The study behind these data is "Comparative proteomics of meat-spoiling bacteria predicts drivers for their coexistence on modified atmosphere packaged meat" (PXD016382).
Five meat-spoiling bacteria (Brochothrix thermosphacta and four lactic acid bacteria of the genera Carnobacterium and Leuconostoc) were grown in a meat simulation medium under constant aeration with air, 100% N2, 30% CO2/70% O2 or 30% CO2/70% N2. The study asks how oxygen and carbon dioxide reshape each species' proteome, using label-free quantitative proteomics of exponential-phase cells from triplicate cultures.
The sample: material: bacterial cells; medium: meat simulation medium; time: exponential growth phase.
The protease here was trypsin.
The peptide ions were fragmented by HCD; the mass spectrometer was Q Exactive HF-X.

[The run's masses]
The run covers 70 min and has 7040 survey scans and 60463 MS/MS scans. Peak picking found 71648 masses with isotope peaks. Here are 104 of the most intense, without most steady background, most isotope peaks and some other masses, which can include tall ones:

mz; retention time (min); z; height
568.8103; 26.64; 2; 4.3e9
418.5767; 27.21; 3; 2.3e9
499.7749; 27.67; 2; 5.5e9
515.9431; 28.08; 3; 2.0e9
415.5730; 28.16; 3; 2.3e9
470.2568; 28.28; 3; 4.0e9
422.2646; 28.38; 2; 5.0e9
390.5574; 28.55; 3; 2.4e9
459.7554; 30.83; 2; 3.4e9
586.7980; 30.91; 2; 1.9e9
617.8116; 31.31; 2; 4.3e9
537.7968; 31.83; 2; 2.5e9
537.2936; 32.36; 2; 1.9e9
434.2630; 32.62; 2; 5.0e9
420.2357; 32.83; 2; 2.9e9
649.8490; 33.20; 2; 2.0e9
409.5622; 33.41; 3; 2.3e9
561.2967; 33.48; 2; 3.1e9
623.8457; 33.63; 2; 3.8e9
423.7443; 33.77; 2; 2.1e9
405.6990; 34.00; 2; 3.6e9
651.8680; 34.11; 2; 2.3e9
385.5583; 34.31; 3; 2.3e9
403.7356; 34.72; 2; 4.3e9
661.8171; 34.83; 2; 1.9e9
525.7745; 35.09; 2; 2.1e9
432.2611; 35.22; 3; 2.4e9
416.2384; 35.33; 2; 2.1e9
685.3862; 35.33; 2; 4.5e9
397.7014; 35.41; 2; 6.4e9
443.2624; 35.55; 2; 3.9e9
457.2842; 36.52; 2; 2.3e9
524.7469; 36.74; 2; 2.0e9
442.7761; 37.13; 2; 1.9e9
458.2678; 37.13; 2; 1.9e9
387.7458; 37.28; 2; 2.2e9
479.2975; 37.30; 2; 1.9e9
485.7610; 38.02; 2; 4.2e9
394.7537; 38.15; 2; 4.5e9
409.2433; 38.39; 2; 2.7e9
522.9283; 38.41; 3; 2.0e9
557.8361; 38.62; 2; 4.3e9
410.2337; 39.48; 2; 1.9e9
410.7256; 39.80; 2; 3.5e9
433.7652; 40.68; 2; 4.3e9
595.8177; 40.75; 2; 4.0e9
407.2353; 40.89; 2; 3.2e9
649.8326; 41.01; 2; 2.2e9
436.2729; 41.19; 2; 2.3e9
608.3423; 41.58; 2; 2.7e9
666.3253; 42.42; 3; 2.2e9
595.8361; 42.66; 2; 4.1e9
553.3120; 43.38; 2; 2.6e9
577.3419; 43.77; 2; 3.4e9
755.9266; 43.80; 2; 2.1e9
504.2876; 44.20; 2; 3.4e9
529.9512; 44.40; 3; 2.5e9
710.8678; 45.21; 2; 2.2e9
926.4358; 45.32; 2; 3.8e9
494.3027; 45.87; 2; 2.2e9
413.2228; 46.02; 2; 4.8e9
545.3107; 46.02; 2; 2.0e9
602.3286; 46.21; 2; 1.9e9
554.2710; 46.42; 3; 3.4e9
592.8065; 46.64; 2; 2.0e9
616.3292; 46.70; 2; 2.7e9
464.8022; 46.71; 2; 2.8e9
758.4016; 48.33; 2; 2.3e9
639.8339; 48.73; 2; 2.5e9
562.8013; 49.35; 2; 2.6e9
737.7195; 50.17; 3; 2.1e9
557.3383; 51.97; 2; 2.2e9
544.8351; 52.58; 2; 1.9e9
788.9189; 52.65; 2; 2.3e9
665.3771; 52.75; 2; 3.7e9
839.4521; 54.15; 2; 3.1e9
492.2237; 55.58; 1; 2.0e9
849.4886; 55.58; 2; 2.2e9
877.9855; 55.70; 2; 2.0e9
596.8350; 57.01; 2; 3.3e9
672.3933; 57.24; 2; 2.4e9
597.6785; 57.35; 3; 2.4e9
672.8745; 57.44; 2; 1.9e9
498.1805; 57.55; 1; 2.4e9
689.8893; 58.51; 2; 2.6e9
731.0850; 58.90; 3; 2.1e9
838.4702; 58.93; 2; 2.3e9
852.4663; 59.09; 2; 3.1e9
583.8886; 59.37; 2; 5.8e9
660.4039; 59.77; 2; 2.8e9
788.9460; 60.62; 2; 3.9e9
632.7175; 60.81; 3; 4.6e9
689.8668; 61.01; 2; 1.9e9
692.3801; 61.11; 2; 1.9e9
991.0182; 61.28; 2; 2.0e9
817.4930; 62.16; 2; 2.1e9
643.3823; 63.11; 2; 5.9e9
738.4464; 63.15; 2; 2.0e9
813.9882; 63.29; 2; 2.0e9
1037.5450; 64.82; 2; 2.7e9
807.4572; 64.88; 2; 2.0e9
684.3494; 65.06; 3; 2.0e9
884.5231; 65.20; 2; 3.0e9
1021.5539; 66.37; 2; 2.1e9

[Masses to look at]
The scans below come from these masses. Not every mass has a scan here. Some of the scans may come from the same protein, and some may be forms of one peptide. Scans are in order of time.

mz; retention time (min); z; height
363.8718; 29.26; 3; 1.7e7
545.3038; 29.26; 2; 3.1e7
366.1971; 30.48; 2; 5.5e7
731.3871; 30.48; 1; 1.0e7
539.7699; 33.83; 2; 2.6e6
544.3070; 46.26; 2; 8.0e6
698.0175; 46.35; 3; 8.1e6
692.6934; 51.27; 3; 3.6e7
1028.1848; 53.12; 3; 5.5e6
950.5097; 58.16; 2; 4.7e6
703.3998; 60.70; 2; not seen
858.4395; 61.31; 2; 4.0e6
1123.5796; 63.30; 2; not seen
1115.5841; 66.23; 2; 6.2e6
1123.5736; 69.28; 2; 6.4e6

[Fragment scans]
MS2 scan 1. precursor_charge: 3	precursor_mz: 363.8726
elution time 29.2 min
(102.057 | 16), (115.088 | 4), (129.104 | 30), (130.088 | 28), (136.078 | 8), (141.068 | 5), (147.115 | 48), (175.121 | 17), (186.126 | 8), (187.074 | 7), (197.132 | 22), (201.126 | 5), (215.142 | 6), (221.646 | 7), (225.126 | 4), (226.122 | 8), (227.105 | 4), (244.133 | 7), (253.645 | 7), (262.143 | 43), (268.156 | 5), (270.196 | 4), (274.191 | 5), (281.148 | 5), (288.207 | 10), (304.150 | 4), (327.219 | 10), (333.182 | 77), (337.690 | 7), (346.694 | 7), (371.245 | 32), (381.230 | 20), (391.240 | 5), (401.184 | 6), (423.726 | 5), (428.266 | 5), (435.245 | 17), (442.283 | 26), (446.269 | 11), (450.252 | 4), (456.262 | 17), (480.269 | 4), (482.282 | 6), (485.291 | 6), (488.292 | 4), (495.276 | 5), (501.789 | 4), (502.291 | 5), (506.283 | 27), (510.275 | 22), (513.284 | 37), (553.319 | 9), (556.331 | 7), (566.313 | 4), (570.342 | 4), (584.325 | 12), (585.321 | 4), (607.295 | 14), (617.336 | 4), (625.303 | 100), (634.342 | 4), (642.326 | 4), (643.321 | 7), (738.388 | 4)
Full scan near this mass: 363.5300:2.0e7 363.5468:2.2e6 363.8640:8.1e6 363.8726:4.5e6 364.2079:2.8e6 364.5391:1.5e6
Assignment: RIGEGAAM(ox)LR - very high, 99%
From: Pyridoxal 5'-phosphate synthase subunit PdxS (pdxS, A0A1D2KR74)
Fragment annotation:
175.12	y1
288.21	y2
435.25	y3
506.28	y4
253.65	y4++
634.34	y6
270.20	b2
327.22	b3
456.26	b4
513.28	b5
584.33	b6
371.25	y3-CH4SO
442.28	y4-CH4SO
221.65	y4-CH4SO++
570.34	y6-CH4SO
495.28	b5-H2O
566.31	b6-H2O
428.27	a4
485.29	a5
556.33	a6
102.06	imm. E

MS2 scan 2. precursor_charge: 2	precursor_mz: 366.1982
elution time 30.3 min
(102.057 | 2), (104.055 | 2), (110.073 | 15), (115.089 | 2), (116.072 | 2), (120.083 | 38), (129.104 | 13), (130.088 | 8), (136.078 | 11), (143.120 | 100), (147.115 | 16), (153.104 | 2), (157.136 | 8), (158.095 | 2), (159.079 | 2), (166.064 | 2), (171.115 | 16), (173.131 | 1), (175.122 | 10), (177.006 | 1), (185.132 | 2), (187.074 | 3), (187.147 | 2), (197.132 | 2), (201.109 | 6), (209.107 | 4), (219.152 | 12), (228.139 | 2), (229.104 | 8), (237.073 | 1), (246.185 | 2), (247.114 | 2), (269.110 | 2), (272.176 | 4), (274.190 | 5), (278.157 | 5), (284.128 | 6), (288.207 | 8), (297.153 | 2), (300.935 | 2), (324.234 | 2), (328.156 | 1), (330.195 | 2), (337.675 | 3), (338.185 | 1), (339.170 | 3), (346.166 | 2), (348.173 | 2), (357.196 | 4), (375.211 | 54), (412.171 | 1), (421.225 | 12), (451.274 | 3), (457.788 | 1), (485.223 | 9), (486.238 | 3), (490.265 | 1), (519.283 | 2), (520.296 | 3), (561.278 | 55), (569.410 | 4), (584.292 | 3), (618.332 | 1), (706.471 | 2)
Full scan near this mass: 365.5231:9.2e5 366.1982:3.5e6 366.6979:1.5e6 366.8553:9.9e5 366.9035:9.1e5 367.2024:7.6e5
Assignment: GLGEPMK - high, 95%
From: Pyridoxal 5'-phosphate synthase subunit PdxS (pdxS, A0A1D2KR74)
Fragment annotation:
147.12	y1
278.16	y2
375.21	y3
561.28	y5
171.12	b2
228.14	b3
129.10	y1-H2O
130.09	y1-NH3
153.10	b2-H2O
339.17	b4-H2O
143.12	a2
159.08	internal GE-CO
187.07	internal GE
201.11	internal PM-CO
229.10	internal PM
284.13	internal GEP
102.06	imm. E
104.06	imm. M

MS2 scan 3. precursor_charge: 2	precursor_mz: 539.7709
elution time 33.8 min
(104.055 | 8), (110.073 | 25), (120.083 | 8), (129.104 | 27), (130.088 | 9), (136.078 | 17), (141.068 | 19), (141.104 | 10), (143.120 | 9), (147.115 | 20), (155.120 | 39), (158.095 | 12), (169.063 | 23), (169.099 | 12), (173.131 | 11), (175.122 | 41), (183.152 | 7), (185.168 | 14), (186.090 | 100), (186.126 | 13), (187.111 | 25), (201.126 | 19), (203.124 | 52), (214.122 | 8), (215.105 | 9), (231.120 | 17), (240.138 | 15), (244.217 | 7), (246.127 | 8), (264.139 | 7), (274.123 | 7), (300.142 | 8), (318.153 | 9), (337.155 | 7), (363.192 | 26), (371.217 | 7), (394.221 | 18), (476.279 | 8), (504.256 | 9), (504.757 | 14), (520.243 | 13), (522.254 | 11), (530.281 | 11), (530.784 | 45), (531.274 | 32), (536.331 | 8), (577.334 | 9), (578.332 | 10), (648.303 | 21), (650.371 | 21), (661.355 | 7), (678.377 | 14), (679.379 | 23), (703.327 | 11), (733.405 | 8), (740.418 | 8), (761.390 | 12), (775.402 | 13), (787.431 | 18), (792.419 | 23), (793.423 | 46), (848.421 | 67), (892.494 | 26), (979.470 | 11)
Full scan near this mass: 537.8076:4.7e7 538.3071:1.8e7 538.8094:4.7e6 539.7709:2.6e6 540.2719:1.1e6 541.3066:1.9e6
Assignment: VMSLQTEDR - very high, 99%
From: Pyridoxal 5'-phosphate synthase subunit PdxS (pdxS, A0A1D2KR74)
Fragment annotation:
175.12	y1
520.24	y4
648.30	y5
761.39	y6
848.42	y7
979.47	y8
231.12	b2
318.15	b3
158.10	y1-NH3
300.14	b3-H2O
203.12	a2
104.06	imm. M

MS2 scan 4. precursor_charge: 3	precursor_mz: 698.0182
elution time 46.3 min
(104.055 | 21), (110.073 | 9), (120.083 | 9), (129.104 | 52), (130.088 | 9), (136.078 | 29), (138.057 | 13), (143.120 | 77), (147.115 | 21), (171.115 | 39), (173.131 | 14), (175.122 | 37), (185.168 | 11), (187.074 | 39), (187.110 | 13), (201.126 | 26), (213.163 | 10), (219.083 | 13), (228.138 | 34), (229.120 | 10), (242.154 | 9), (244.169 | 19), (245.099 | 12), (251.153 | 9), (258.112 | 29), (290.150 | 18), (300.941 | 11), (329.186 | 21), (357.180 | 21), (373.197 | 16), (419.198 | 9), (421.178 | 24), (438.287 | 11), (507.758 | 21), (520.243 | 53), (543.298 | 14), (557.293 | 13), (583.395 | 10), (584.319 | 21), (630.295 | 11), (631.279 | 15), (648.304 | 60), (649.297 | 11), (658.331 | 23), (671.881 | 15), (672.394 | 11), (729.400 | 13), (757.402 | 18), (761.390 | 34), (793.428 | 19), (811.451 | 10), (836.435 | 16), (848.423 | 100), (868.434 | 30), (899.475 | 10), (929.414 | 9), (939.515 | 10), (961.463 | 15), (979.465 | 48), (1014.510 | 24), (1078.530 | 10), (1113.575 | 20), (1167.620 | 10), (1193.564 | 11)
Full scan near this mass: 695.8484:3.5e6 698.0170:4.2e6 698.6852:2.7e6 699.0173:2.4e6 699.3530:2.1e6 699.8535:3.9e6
Against scan 3, this peptide measures about 1013.51 Da heavier. Recurring here: that scan's y1, y4, y5, y6, y7 and y8.
Assignment: GLGEPM(ox)KGIDVMSLQTEDR - very high, 99%
From: Pyridoxal 5'-phosphate synthase subunit PdxS (pdxS, A0A1D2KR74)
Fragment annotation:
175.12	y1
290.15	y2
419.20	y3
520.24	y4
648.30	y5
761.39	y6
848.42	y7
979.47	y8
1078.53	y9
1193.56	y10
868.43	y15++
961.46	y17++
171.12	b2
228.14	b3
357.18	b4
899.48	b9
1014.51	b10
507.76	b10++
1113.58	b11
557.29	b11++
630.30	y5-H2O
631.28	y5-NH3
836.44	y15-CH4SO++
143.12	a2
329.19	a4
173.13	internal SL-CO
187.07	internal GE
201.13	internal SL
219.08	internal MS
229.12	internal ID
242.15	internal LQ
245.10	internal PM(ox)
373.20	internal PM(ox)K
658.33	internal PM(ox)KGID
104.06	imm. M

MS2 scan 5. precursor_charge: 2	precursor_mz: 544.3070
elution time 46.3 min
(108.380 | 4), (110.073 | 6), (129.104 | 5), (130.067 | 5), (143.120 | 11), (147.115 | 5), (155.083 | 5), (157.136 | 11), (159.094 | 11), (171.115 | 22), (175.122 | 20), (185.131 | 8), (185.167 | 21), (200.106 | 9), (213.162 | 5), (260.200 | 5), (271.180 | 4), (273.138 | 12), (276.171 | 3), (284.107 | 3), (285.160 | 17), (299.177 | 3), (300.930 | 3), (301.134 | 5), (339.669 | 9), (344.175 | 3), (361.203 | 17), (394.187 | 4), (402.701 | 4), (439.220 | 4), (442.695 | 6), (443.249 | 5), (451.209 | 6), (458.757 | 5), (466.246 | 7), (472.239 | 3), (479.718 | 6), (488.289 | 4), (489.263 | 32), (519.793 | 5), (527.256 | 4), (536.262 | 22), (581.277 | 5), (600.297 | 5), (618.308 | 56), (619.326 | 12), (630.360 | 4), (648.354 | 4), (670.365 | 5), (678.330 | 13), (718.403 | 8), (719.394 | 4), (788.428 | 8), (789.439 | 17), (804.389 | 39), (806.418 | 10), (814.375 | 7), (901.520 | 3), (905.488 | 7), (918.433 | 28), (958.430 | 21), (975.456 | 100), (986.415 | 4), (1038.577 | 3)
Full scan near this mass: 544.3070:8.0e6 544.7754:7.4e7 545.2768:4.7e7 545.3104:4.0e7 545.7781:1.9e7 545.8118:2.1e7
Assignment: AGAVAVMALER - high, 90%
From: Pyridoxal 5'-phosphate synthase subunit PdxS (pdxS, A0A1D2KR74)
Fragment annotation:
175.12	y1
488.29	y4
619.33	y5
718.40	y6
789.44	y7
200.11	b3
299.18	b4
271.18	a4
Probably co-isolated: IGNWEQWR [z=2] - b2 171.12, b3 285.16, y2 361.20, y3 489.26, y4 618.31, y5 804.39, y6 918.43, y7 975.46

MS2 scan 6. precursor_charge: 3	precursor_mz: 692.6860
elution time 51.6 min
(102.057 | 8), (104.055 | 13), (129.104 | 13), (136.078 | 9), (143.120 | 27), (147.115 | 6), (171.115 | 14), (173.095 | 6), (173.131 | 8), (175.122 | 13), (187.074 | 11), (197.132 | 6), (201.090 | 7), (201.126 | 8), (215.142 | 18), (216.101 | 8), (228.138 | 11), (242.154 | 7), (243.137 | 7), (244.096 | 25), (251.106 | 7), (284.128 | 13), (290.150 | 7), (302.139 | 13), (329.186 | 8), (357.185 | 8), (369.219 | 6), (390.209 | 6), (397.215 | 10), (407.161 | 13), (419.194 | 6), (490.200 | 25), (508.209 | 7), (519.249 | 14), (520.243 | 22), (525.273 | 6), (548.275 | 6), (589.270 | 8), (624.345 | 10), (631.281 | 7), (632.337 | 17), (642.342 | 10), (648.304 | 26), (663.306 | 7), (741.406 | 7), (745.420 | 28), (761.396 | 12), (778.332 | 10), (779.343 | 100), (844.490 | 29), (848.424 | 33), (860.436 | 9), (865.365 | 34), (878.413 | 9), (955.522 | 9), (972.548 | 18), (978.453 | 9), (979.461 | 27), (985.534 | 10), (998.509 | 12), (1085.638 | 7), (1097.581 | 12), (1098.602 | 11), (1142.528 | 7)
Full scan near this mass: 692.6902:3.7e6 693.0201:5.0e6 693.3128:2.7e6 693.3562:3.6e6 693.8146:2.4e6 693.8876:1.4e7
Against scan 4, this peptide measures about 16.00 Da lighter. Shared peaks include that scan's y1, y2, y3, y4, y5, y6, y7 and y8. Shifted by that mass, divided by the ion's charge: scan 4's b10 to 998.51, b11 to 1097.58, y15++ to 860.44.
Assignment: GLGEPMKGIDVMSLQTEDR - very high, 99%
From: Pyridoxal 5'-phosphate synthase subunit PdxS (pdxS, A0A1D2KR74)
Fragment annotation:
175.12	y1
290.15	y2
419.19	y3
520.24	y4
648.30	y5
761.40	y6
848.42	y7
979.46	y8
860.44	y15++
171.12	b2
228.14	b3
357.19	b4
998.51	b10
1097.58	b11
631.28	y5-NH3
143.12	a2
329.19	a4
284.13	internal GEP
397.22	internal LGEP
102.06	imm. E
104.06	imm. M

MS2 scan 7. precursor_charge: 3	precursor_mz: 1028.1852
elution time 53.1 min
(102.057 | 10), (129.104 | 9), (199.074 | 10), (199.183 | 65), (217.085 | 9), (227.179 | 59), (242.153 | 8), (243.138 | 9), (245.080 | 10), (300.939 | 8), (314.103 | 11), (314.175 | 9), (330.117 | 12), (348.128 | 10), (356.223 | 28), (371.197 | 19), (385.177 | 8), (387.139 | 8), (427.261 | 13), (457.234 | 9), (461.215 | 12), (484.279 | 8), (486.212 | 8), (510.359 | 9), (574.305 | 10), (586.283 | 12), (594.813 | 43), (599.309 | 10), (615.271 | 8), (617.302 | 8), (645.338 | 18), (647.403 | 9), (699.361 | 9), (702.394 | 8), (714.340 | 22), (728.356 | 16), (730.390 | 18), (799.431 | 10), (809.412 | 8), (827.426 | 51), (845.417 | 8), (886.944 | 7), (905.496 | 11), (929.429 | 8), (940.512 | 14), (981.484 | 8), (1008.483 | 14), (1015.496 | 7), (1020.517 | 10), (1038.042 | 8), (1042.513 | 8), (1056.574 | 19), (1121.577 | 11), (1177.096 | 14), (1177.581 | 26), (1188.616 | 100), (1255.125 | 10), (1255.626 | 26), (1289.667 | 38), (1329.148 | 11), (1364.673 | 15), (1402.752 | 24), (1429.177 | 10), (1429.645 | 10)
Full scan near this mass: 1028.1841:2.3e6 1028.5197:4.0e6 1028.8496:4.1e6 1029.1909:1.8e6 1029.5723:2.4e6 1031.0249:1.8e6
Assignment: ILEAM(ox)GVDYIDESEVLTPADEEHHLLK - very high, 99%
From: Pyridoxal 5'-phosphate synthase subunit PdxS (pdxS, A0A1D2KR74)
Fragment annotation:
647.40	y5
905.50	y7
1020.52	y8
1188.62	y10
594.81	y10++
1289.67	y11
645.34	y11++
1402.75	y12
981.48	y17++
1255.13	y22++
227.18	b2
356.22	b3
427.26	b4
730.39	b7
845.42	b8
1008.48	b9
1121.58	b10
129.10	y1-H2O
199.18	a2
702.39	a7
199.07	internal ES-H2O
217.09	internal ES
243.14	internal LE
245.08	internal DE
314.18	internal LEA
330.12	internal EAM(ox)-H2O
348.13	internal EAM(ox)
385.18	internal TPAD
461.22	internal LEAM(ox)
102.06	imm. E
1255.63	y22++ M+1

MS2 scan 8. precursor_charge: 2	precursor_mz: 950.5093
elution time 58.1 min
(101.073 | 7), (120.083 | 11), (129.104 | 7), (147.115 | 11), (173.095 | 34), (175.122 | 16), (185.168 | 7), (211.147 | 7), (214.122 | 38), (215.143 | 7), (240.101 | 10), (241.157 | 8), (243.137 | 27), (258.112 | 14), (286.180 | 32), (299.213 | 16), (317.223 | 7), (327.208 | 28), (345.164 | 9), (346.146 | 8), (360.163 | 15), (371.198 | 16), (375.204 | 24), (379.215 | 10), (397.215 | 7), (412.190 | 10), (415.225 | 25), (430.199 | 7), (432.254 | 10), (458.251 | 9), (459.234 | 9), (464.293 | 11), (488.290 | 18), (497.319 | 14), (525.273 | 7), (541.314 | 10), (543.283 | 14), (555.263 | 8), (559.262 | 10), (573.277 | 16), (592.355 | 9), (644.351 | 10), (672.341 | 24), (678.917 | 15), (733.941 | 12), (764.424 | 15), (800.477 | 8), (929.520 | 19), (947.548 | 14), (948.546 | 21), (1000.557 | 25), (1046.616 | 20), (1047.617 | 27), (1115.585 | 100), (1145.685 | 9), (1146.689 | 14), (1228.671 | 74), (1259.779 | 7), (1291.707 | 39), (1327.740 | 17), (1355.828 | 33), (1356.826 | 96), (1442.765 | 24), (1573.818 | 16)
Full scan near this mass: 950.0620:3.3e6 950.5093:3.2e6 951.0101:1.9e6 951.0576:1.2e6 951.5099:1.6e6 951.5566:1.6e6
Assignment: GGVIMDVIN(deam)AEQAIIAER - very high, 99%
From: Pyridoxal 5'-phosphate synthase subunit PdxS (pdxS, A0A1D2KR74)
Fragment annotation:
175.12	y1
375.20	y3
488.29	y4
800.48	y7
929.52	y8
1000.56	y9
1115.59	y10
1228.67	y11
1327.74	y12
1442.77	y13
1573.82	y14
214.12	b3
327.21	b4
458.25	b5
573.28	b6
555.26	b6-H2O
299.21	a4
346.15	internal MDV
360.16	internal IMD
459.23	internal VIMD
101.07	imm. Q

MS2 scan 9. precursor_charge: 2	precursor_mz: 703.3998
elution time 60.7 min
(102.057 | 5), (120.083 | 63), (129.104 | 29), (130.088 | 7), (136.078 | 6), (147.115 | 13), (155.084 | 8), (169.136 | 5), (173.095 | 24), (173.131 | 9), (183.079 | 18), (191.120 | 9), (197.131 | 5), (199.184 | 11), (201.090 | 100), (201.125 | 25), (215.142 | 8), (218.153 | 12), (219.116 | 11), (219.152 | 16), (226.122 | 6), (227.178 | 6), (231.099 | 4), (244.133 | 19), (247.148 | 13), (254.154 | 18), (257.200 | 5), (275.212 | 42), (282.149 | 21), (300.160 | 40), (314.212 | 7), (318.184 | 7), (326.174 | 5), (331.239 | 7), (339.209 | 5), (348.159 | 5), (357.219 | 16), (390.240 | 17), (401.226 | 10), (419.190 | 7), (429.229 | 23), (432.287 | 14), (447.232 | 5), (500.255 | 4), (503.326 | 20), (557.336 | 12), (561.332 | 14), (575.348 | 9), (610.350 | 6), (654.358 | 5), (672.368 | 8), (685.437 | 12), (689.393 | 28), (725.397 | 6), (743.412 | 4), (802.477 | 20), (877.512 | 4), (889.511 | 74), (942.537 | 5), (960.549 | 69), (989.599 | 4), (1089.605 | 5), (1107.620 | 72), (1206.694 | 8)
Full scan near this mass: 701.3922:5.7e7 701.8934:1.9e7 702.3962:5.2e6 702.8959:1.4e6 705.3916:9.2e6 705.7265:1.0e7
Assignment: not identified

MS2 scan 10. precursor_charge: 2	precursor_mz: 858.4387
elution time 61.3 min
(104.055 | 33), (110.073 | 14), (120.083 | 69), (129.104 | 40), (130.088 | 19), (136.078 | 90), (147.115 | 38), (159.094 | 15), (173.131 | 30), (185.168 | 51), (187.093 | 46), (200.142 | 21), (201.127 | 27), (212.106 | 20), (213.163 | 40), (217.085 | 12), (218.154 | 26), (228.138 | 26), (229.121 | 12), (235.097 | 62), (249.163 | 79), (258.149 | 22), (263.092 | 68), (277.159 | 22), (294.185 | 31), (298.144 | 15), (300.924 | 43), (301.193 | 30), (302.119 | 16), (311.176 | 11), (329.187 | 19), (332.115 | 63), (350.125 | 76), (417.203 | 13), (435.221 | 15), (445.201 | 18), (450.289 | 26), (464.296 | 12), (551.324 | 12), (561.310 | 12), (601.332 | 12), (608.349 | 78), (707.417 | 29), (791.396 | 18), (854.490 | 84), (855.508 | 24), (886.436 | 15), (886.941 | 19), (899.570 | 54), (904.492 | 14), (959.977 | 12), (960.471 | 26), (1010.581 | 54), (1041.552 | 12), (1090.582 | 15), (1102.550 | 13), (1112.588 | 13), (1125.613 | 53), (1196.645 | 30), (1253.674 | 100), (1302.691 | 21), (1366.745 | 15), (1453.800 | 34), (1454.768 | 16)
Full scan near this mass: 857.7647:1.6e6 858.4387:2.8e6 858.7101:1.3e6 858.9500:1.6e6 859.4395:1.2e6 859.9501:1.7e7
Assignment: MMSLGADGVFVGSGIFK - very high, 99%
From: Pyridoxal 5'-phosphate synthase subunit PdxS (pdxS, A0A1D2KR74)
Fragment annotation:
147.12	y1
294.19	y2
464.30	y4
551.32	y5
608.35	y6
707.42	y7
854.49	y8
1010.58	y10
1125.61	y11
1196.65	y12
1253.67	y13
1366.75	y14
1453.80	y15
263.09	b2
350.13	b3
129.10	y1-H2O
130.09	y1-NH3
277.16	y2-NH3
332.12	b3-H2O
445.20	b4-H2O
235.10	a2
173.13	internal SL-CO
201.13	internal SL
258.15	internal SLG
329.19	internal SLGA
104.06	imm. M
120.08	imm. F

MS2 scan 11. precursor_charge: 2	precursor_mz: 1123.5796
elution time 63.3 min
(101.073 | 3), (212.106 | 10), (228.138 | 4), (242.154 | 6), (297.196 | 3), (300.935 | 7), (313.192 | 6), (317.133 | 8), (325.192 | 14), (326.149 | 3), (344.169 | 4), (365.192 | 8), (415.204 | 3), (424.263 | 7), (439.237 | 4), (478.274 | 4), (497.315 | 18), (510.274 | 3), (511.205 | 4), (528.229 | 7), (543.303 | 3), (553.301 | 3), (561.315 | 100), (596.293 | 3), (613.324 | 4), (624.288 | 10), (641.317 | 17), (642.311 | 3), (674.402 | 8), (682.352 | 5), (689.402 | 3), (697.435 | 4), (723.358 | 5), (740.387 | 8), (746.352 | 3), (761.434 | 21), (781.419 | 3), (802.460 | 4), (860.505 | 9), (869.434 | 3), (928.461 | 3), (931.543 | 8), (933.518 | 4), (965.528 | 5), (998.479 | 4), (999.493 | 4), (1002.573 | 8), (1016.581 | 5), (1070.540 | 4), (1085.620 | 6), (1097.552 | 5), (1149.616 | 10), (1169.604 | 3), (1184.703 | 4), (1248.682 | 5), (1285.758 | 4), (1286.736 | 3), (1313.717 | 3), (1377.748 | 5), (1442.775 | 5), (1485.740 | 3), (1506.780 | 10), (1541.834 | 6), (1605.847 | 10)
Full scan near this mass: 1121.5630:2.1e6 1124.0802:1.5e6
Assignment: MANPNIVEEVM(ox)AAVSIPVM(ox)AK - very high, 99%
From: Pyridoxal 5'-phosphate synthase subunit PdxS (pdxS, A0A1D2KR74)
Fragment annotation:
365.19	y3
561.32	y5
674.40	y6
761.43	y7
860.51	y8
931.54	y9
1002.57	y10
1149.62	y11
1248.68	y12
1506.78	y14
1605.85	y15
965.53	y18++
317.13	b3
528.23	b5
641.32	b6
740.39	b7
869.43	b8
998.48	b9
1097.55	b10
1485.74	b14
497.32	y5-CH4SO
697.44	y7-CH4SO
1085.62	y11-CH4SO
1442.78	y14-CH4SO
933.52	y18-CH4SO++
511.21	b5-NH3
624.29	b6-NH3
723.36	b7-NH3
613.32	a6
212.11	internal NP
228.14	internal NI
242.15	internal AAV
325.19	internal PNI
326.15	internal NPN
344.17	internal PVM(ox)
415.20	internal PVM(ox)A
424.26	internal PNIV
439.24	internal NPNI
682.35	internal PNIVEE

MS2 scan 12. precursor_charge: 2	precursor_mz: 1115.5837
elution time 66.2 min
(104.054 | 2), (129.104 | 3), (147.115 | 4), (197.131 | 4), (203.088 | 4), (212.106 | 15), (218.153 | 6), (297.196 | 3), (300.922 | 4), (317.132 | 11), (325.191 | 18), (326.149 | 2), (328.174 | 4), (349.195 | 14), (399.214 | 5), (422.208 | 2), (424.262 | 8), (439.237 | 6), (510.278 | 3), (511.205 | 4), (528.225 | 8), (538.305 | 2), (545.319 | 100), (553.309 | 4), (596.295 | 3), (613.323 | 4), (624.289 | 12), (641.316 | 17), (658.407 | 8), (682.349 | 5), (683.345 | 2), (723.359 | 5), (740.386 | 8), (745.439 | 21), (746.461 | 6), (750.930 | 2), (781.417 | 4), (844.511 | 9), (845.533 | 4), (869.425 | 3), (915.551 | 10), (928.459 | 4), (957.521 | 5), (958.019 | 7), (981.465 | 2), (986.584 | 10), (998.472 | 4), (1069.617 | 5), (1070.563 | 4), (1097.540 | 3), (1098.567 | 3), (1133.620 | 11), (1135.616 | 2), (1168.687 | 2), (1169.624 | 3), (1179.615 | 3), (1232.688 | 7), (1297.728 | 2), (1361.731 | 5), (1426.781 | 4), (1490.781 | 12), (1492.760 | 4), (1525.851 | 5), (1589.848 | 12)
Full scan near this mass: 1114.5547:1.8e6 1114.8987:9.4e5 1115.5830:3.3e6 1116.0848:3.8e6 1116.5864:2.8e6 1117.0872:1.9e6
Against scan 11, this peptide measures about 15.99 Da lighter. Shared peaks include that scan's b3, b6, b7, b8, b9 and b10. Shifted by that mass: scan 11's y3 to 349.20, y5 to 545.32, y6 to 658.41, y7 to 745.44, y8 to 844.51.
Assignment: MANPNIVEEVM(ox)AAVSIPVMAK - very high, 99%
From: Pyridoxal 5'-phosphate synthase subunit PdxS (pdxS, A0A1D2KR74)
Fragment annotation:
147.12	y1
218.15	y2
349.20	y3
545.32	y5
658.41	y6
745.44	y7
844.51	y8
915.55	y9
986.58	y10
1133.62	y11
1232.69	y12
1361.73	y13
1490.78	y14
1589.85	y15
957.52	y18++
203.09	b2
317.13	b3
641.32	b6
740.39	b7
869.43	b8
998.47	b9
1097.54	b10
129.10	y1-H2O
1069.62	y11-CH4SO
1168.69	y12-CH4SO
1297.73	y13-CH4SO
1426.78	y14-CH4SO
1525.85	y15-CH4SO
511.21	b5-NH3
624.29	b6-NH3
723.36	b7-NH3
613.32	a6
197.13	internal PV
212.11	internal NP
325.19	internal PNI
326.15	internal NPN
328.17	internal PVM
399.21	internal PVMA
424.26	internal PNIV
439.24	internal NPNI
553.31	internal PNIVE
682.35	internal PNIVEE
104.05	imm. M
958.02	y18++ M+1

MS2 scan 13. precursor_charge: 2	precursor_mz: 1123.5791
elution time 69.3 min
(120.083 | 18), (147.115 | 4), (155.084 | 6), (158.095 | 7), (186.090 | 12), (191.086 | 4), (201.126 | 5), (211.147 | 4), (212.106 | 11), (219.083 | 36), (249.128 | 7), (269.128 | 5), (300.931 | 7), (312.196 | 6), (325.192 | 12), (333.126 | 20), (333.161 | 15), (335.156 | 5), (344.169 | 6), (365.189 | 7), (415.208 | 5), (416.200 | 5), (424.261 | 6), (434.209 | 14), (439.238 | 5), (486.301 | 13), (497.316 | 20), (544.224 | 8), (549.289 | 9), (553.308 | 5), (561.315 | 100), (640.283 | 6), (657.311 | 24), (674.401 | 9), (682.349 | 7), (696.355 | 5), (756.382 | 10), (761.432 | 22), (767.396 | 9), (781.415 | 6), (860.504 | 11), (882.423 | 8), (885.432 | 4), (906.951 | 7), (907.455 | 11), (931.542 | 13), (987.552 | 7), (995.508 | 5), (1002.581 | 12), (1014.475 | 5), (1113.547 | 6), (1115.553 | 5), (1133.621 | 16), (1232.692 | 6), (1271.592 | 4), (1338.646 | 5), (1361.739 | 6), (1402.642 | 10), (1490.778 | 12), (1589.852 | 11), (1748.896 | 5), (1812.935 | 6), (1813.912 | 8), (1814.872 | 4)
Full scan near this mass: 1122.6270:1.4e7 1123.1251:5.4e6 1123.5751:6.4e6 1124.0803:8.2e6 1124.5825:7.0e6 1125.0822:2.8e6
Same precursor as scan 11, but 6 min later. A modification may sit on another residue here, which would move the fragments between the two sites. Shared peaks include scan 11's y3, y5, y6, y7, y8, y9 and y10.
Assignment: M(ox)ANPNIVEEVMAAVSIPVM(ox)AK - very high, 99%
From: Pyridoxal 5'-phosphate synthase subunit PdxS (pdxS, A0A1D2KR74)
Fragment annotation:
147.12	y1
365.19	y3
561.32	y5
674.40	y6
761.43	y7
860.50	y8
931.54	y9
1002.58	y10
1133.62	y11
1232.69	y12
1361.74	y13
1490.78	y14
1589.85	y15
219.08	b2
333.13	b3
544.22	b5
657.31	b6
756.38	b7
885.43	b8
1014.48	b9
1113.55	b10
201.13	y2-NH3
497.32	y5-CH4SO
155.08	b2-CH4SO
269.13	b3-CH4SO
640.28	b6-NH3
191.09	a2
158.10	internal AN-CO
186.09	internal AN
211.15	internal IP
212.11	internal NP
325.19	internal PNI
344.17	internal PVM(ox)
415.21	internal PVM(ox)A
424.26	internal PNIV
439.24	internal NPNI
553.31	internal PNIVE
682.35	internal PNIVEE

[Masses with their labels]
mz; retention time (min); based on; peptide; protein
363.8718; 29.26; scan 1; RIGEGAAM(ox)LR; pdxS
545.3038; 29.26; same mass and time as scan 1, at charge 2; RIGEGAAM(ox)LR; pdxS
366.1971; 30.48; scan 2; GLGEPMK; pdxS
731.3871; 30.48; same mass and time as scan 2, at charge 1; GLGEPMK; pdxS
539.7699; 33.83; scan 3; VMSLQTEDR; pdxS
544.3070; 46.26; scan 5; AGAVAVMALER; pdxS
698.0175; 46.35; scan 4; GLGEPM(ox)KGIDVMSLQTEDR; pdxS
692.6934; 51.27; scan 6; GLGEPMKGIDVMSLQTEDR; pdxS
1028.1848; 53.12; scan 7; ILEAM(ox)GVDYIDESEVLTPADEEHHLLK; pdxS
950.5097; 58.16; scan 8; GGVIMDVIN(deam)AEQAIIAER; pdxS
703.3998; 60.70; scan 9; unknown; -
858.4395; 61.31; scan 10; MMSLGADGVFVGSGIFK; pdxS
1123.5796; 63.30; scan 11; MANPNIVEEVM(ox)AAVSIPVM(ox)AK; pdxS
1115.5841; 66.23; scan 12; MANPNIVEEVM(ox)AAVSIPVMAK; pdxS
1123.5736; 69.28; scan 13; M(ox)ANPNIVEEVMAAVSIPVM(ox)AK; pdxS

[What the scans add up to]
- Scans 1, 2, 3, 4, 5, 6, 7, 8, 10, 11, 12 and 13: 9 peptides of Pyridoxal 5'-phosphate synthase subunit PdxS (pdxS, A0A1D2KR74). These scans cover residues 20-48, 62-82, 93-119, 139-148, 225-241 and 271-289 of its 295 residues.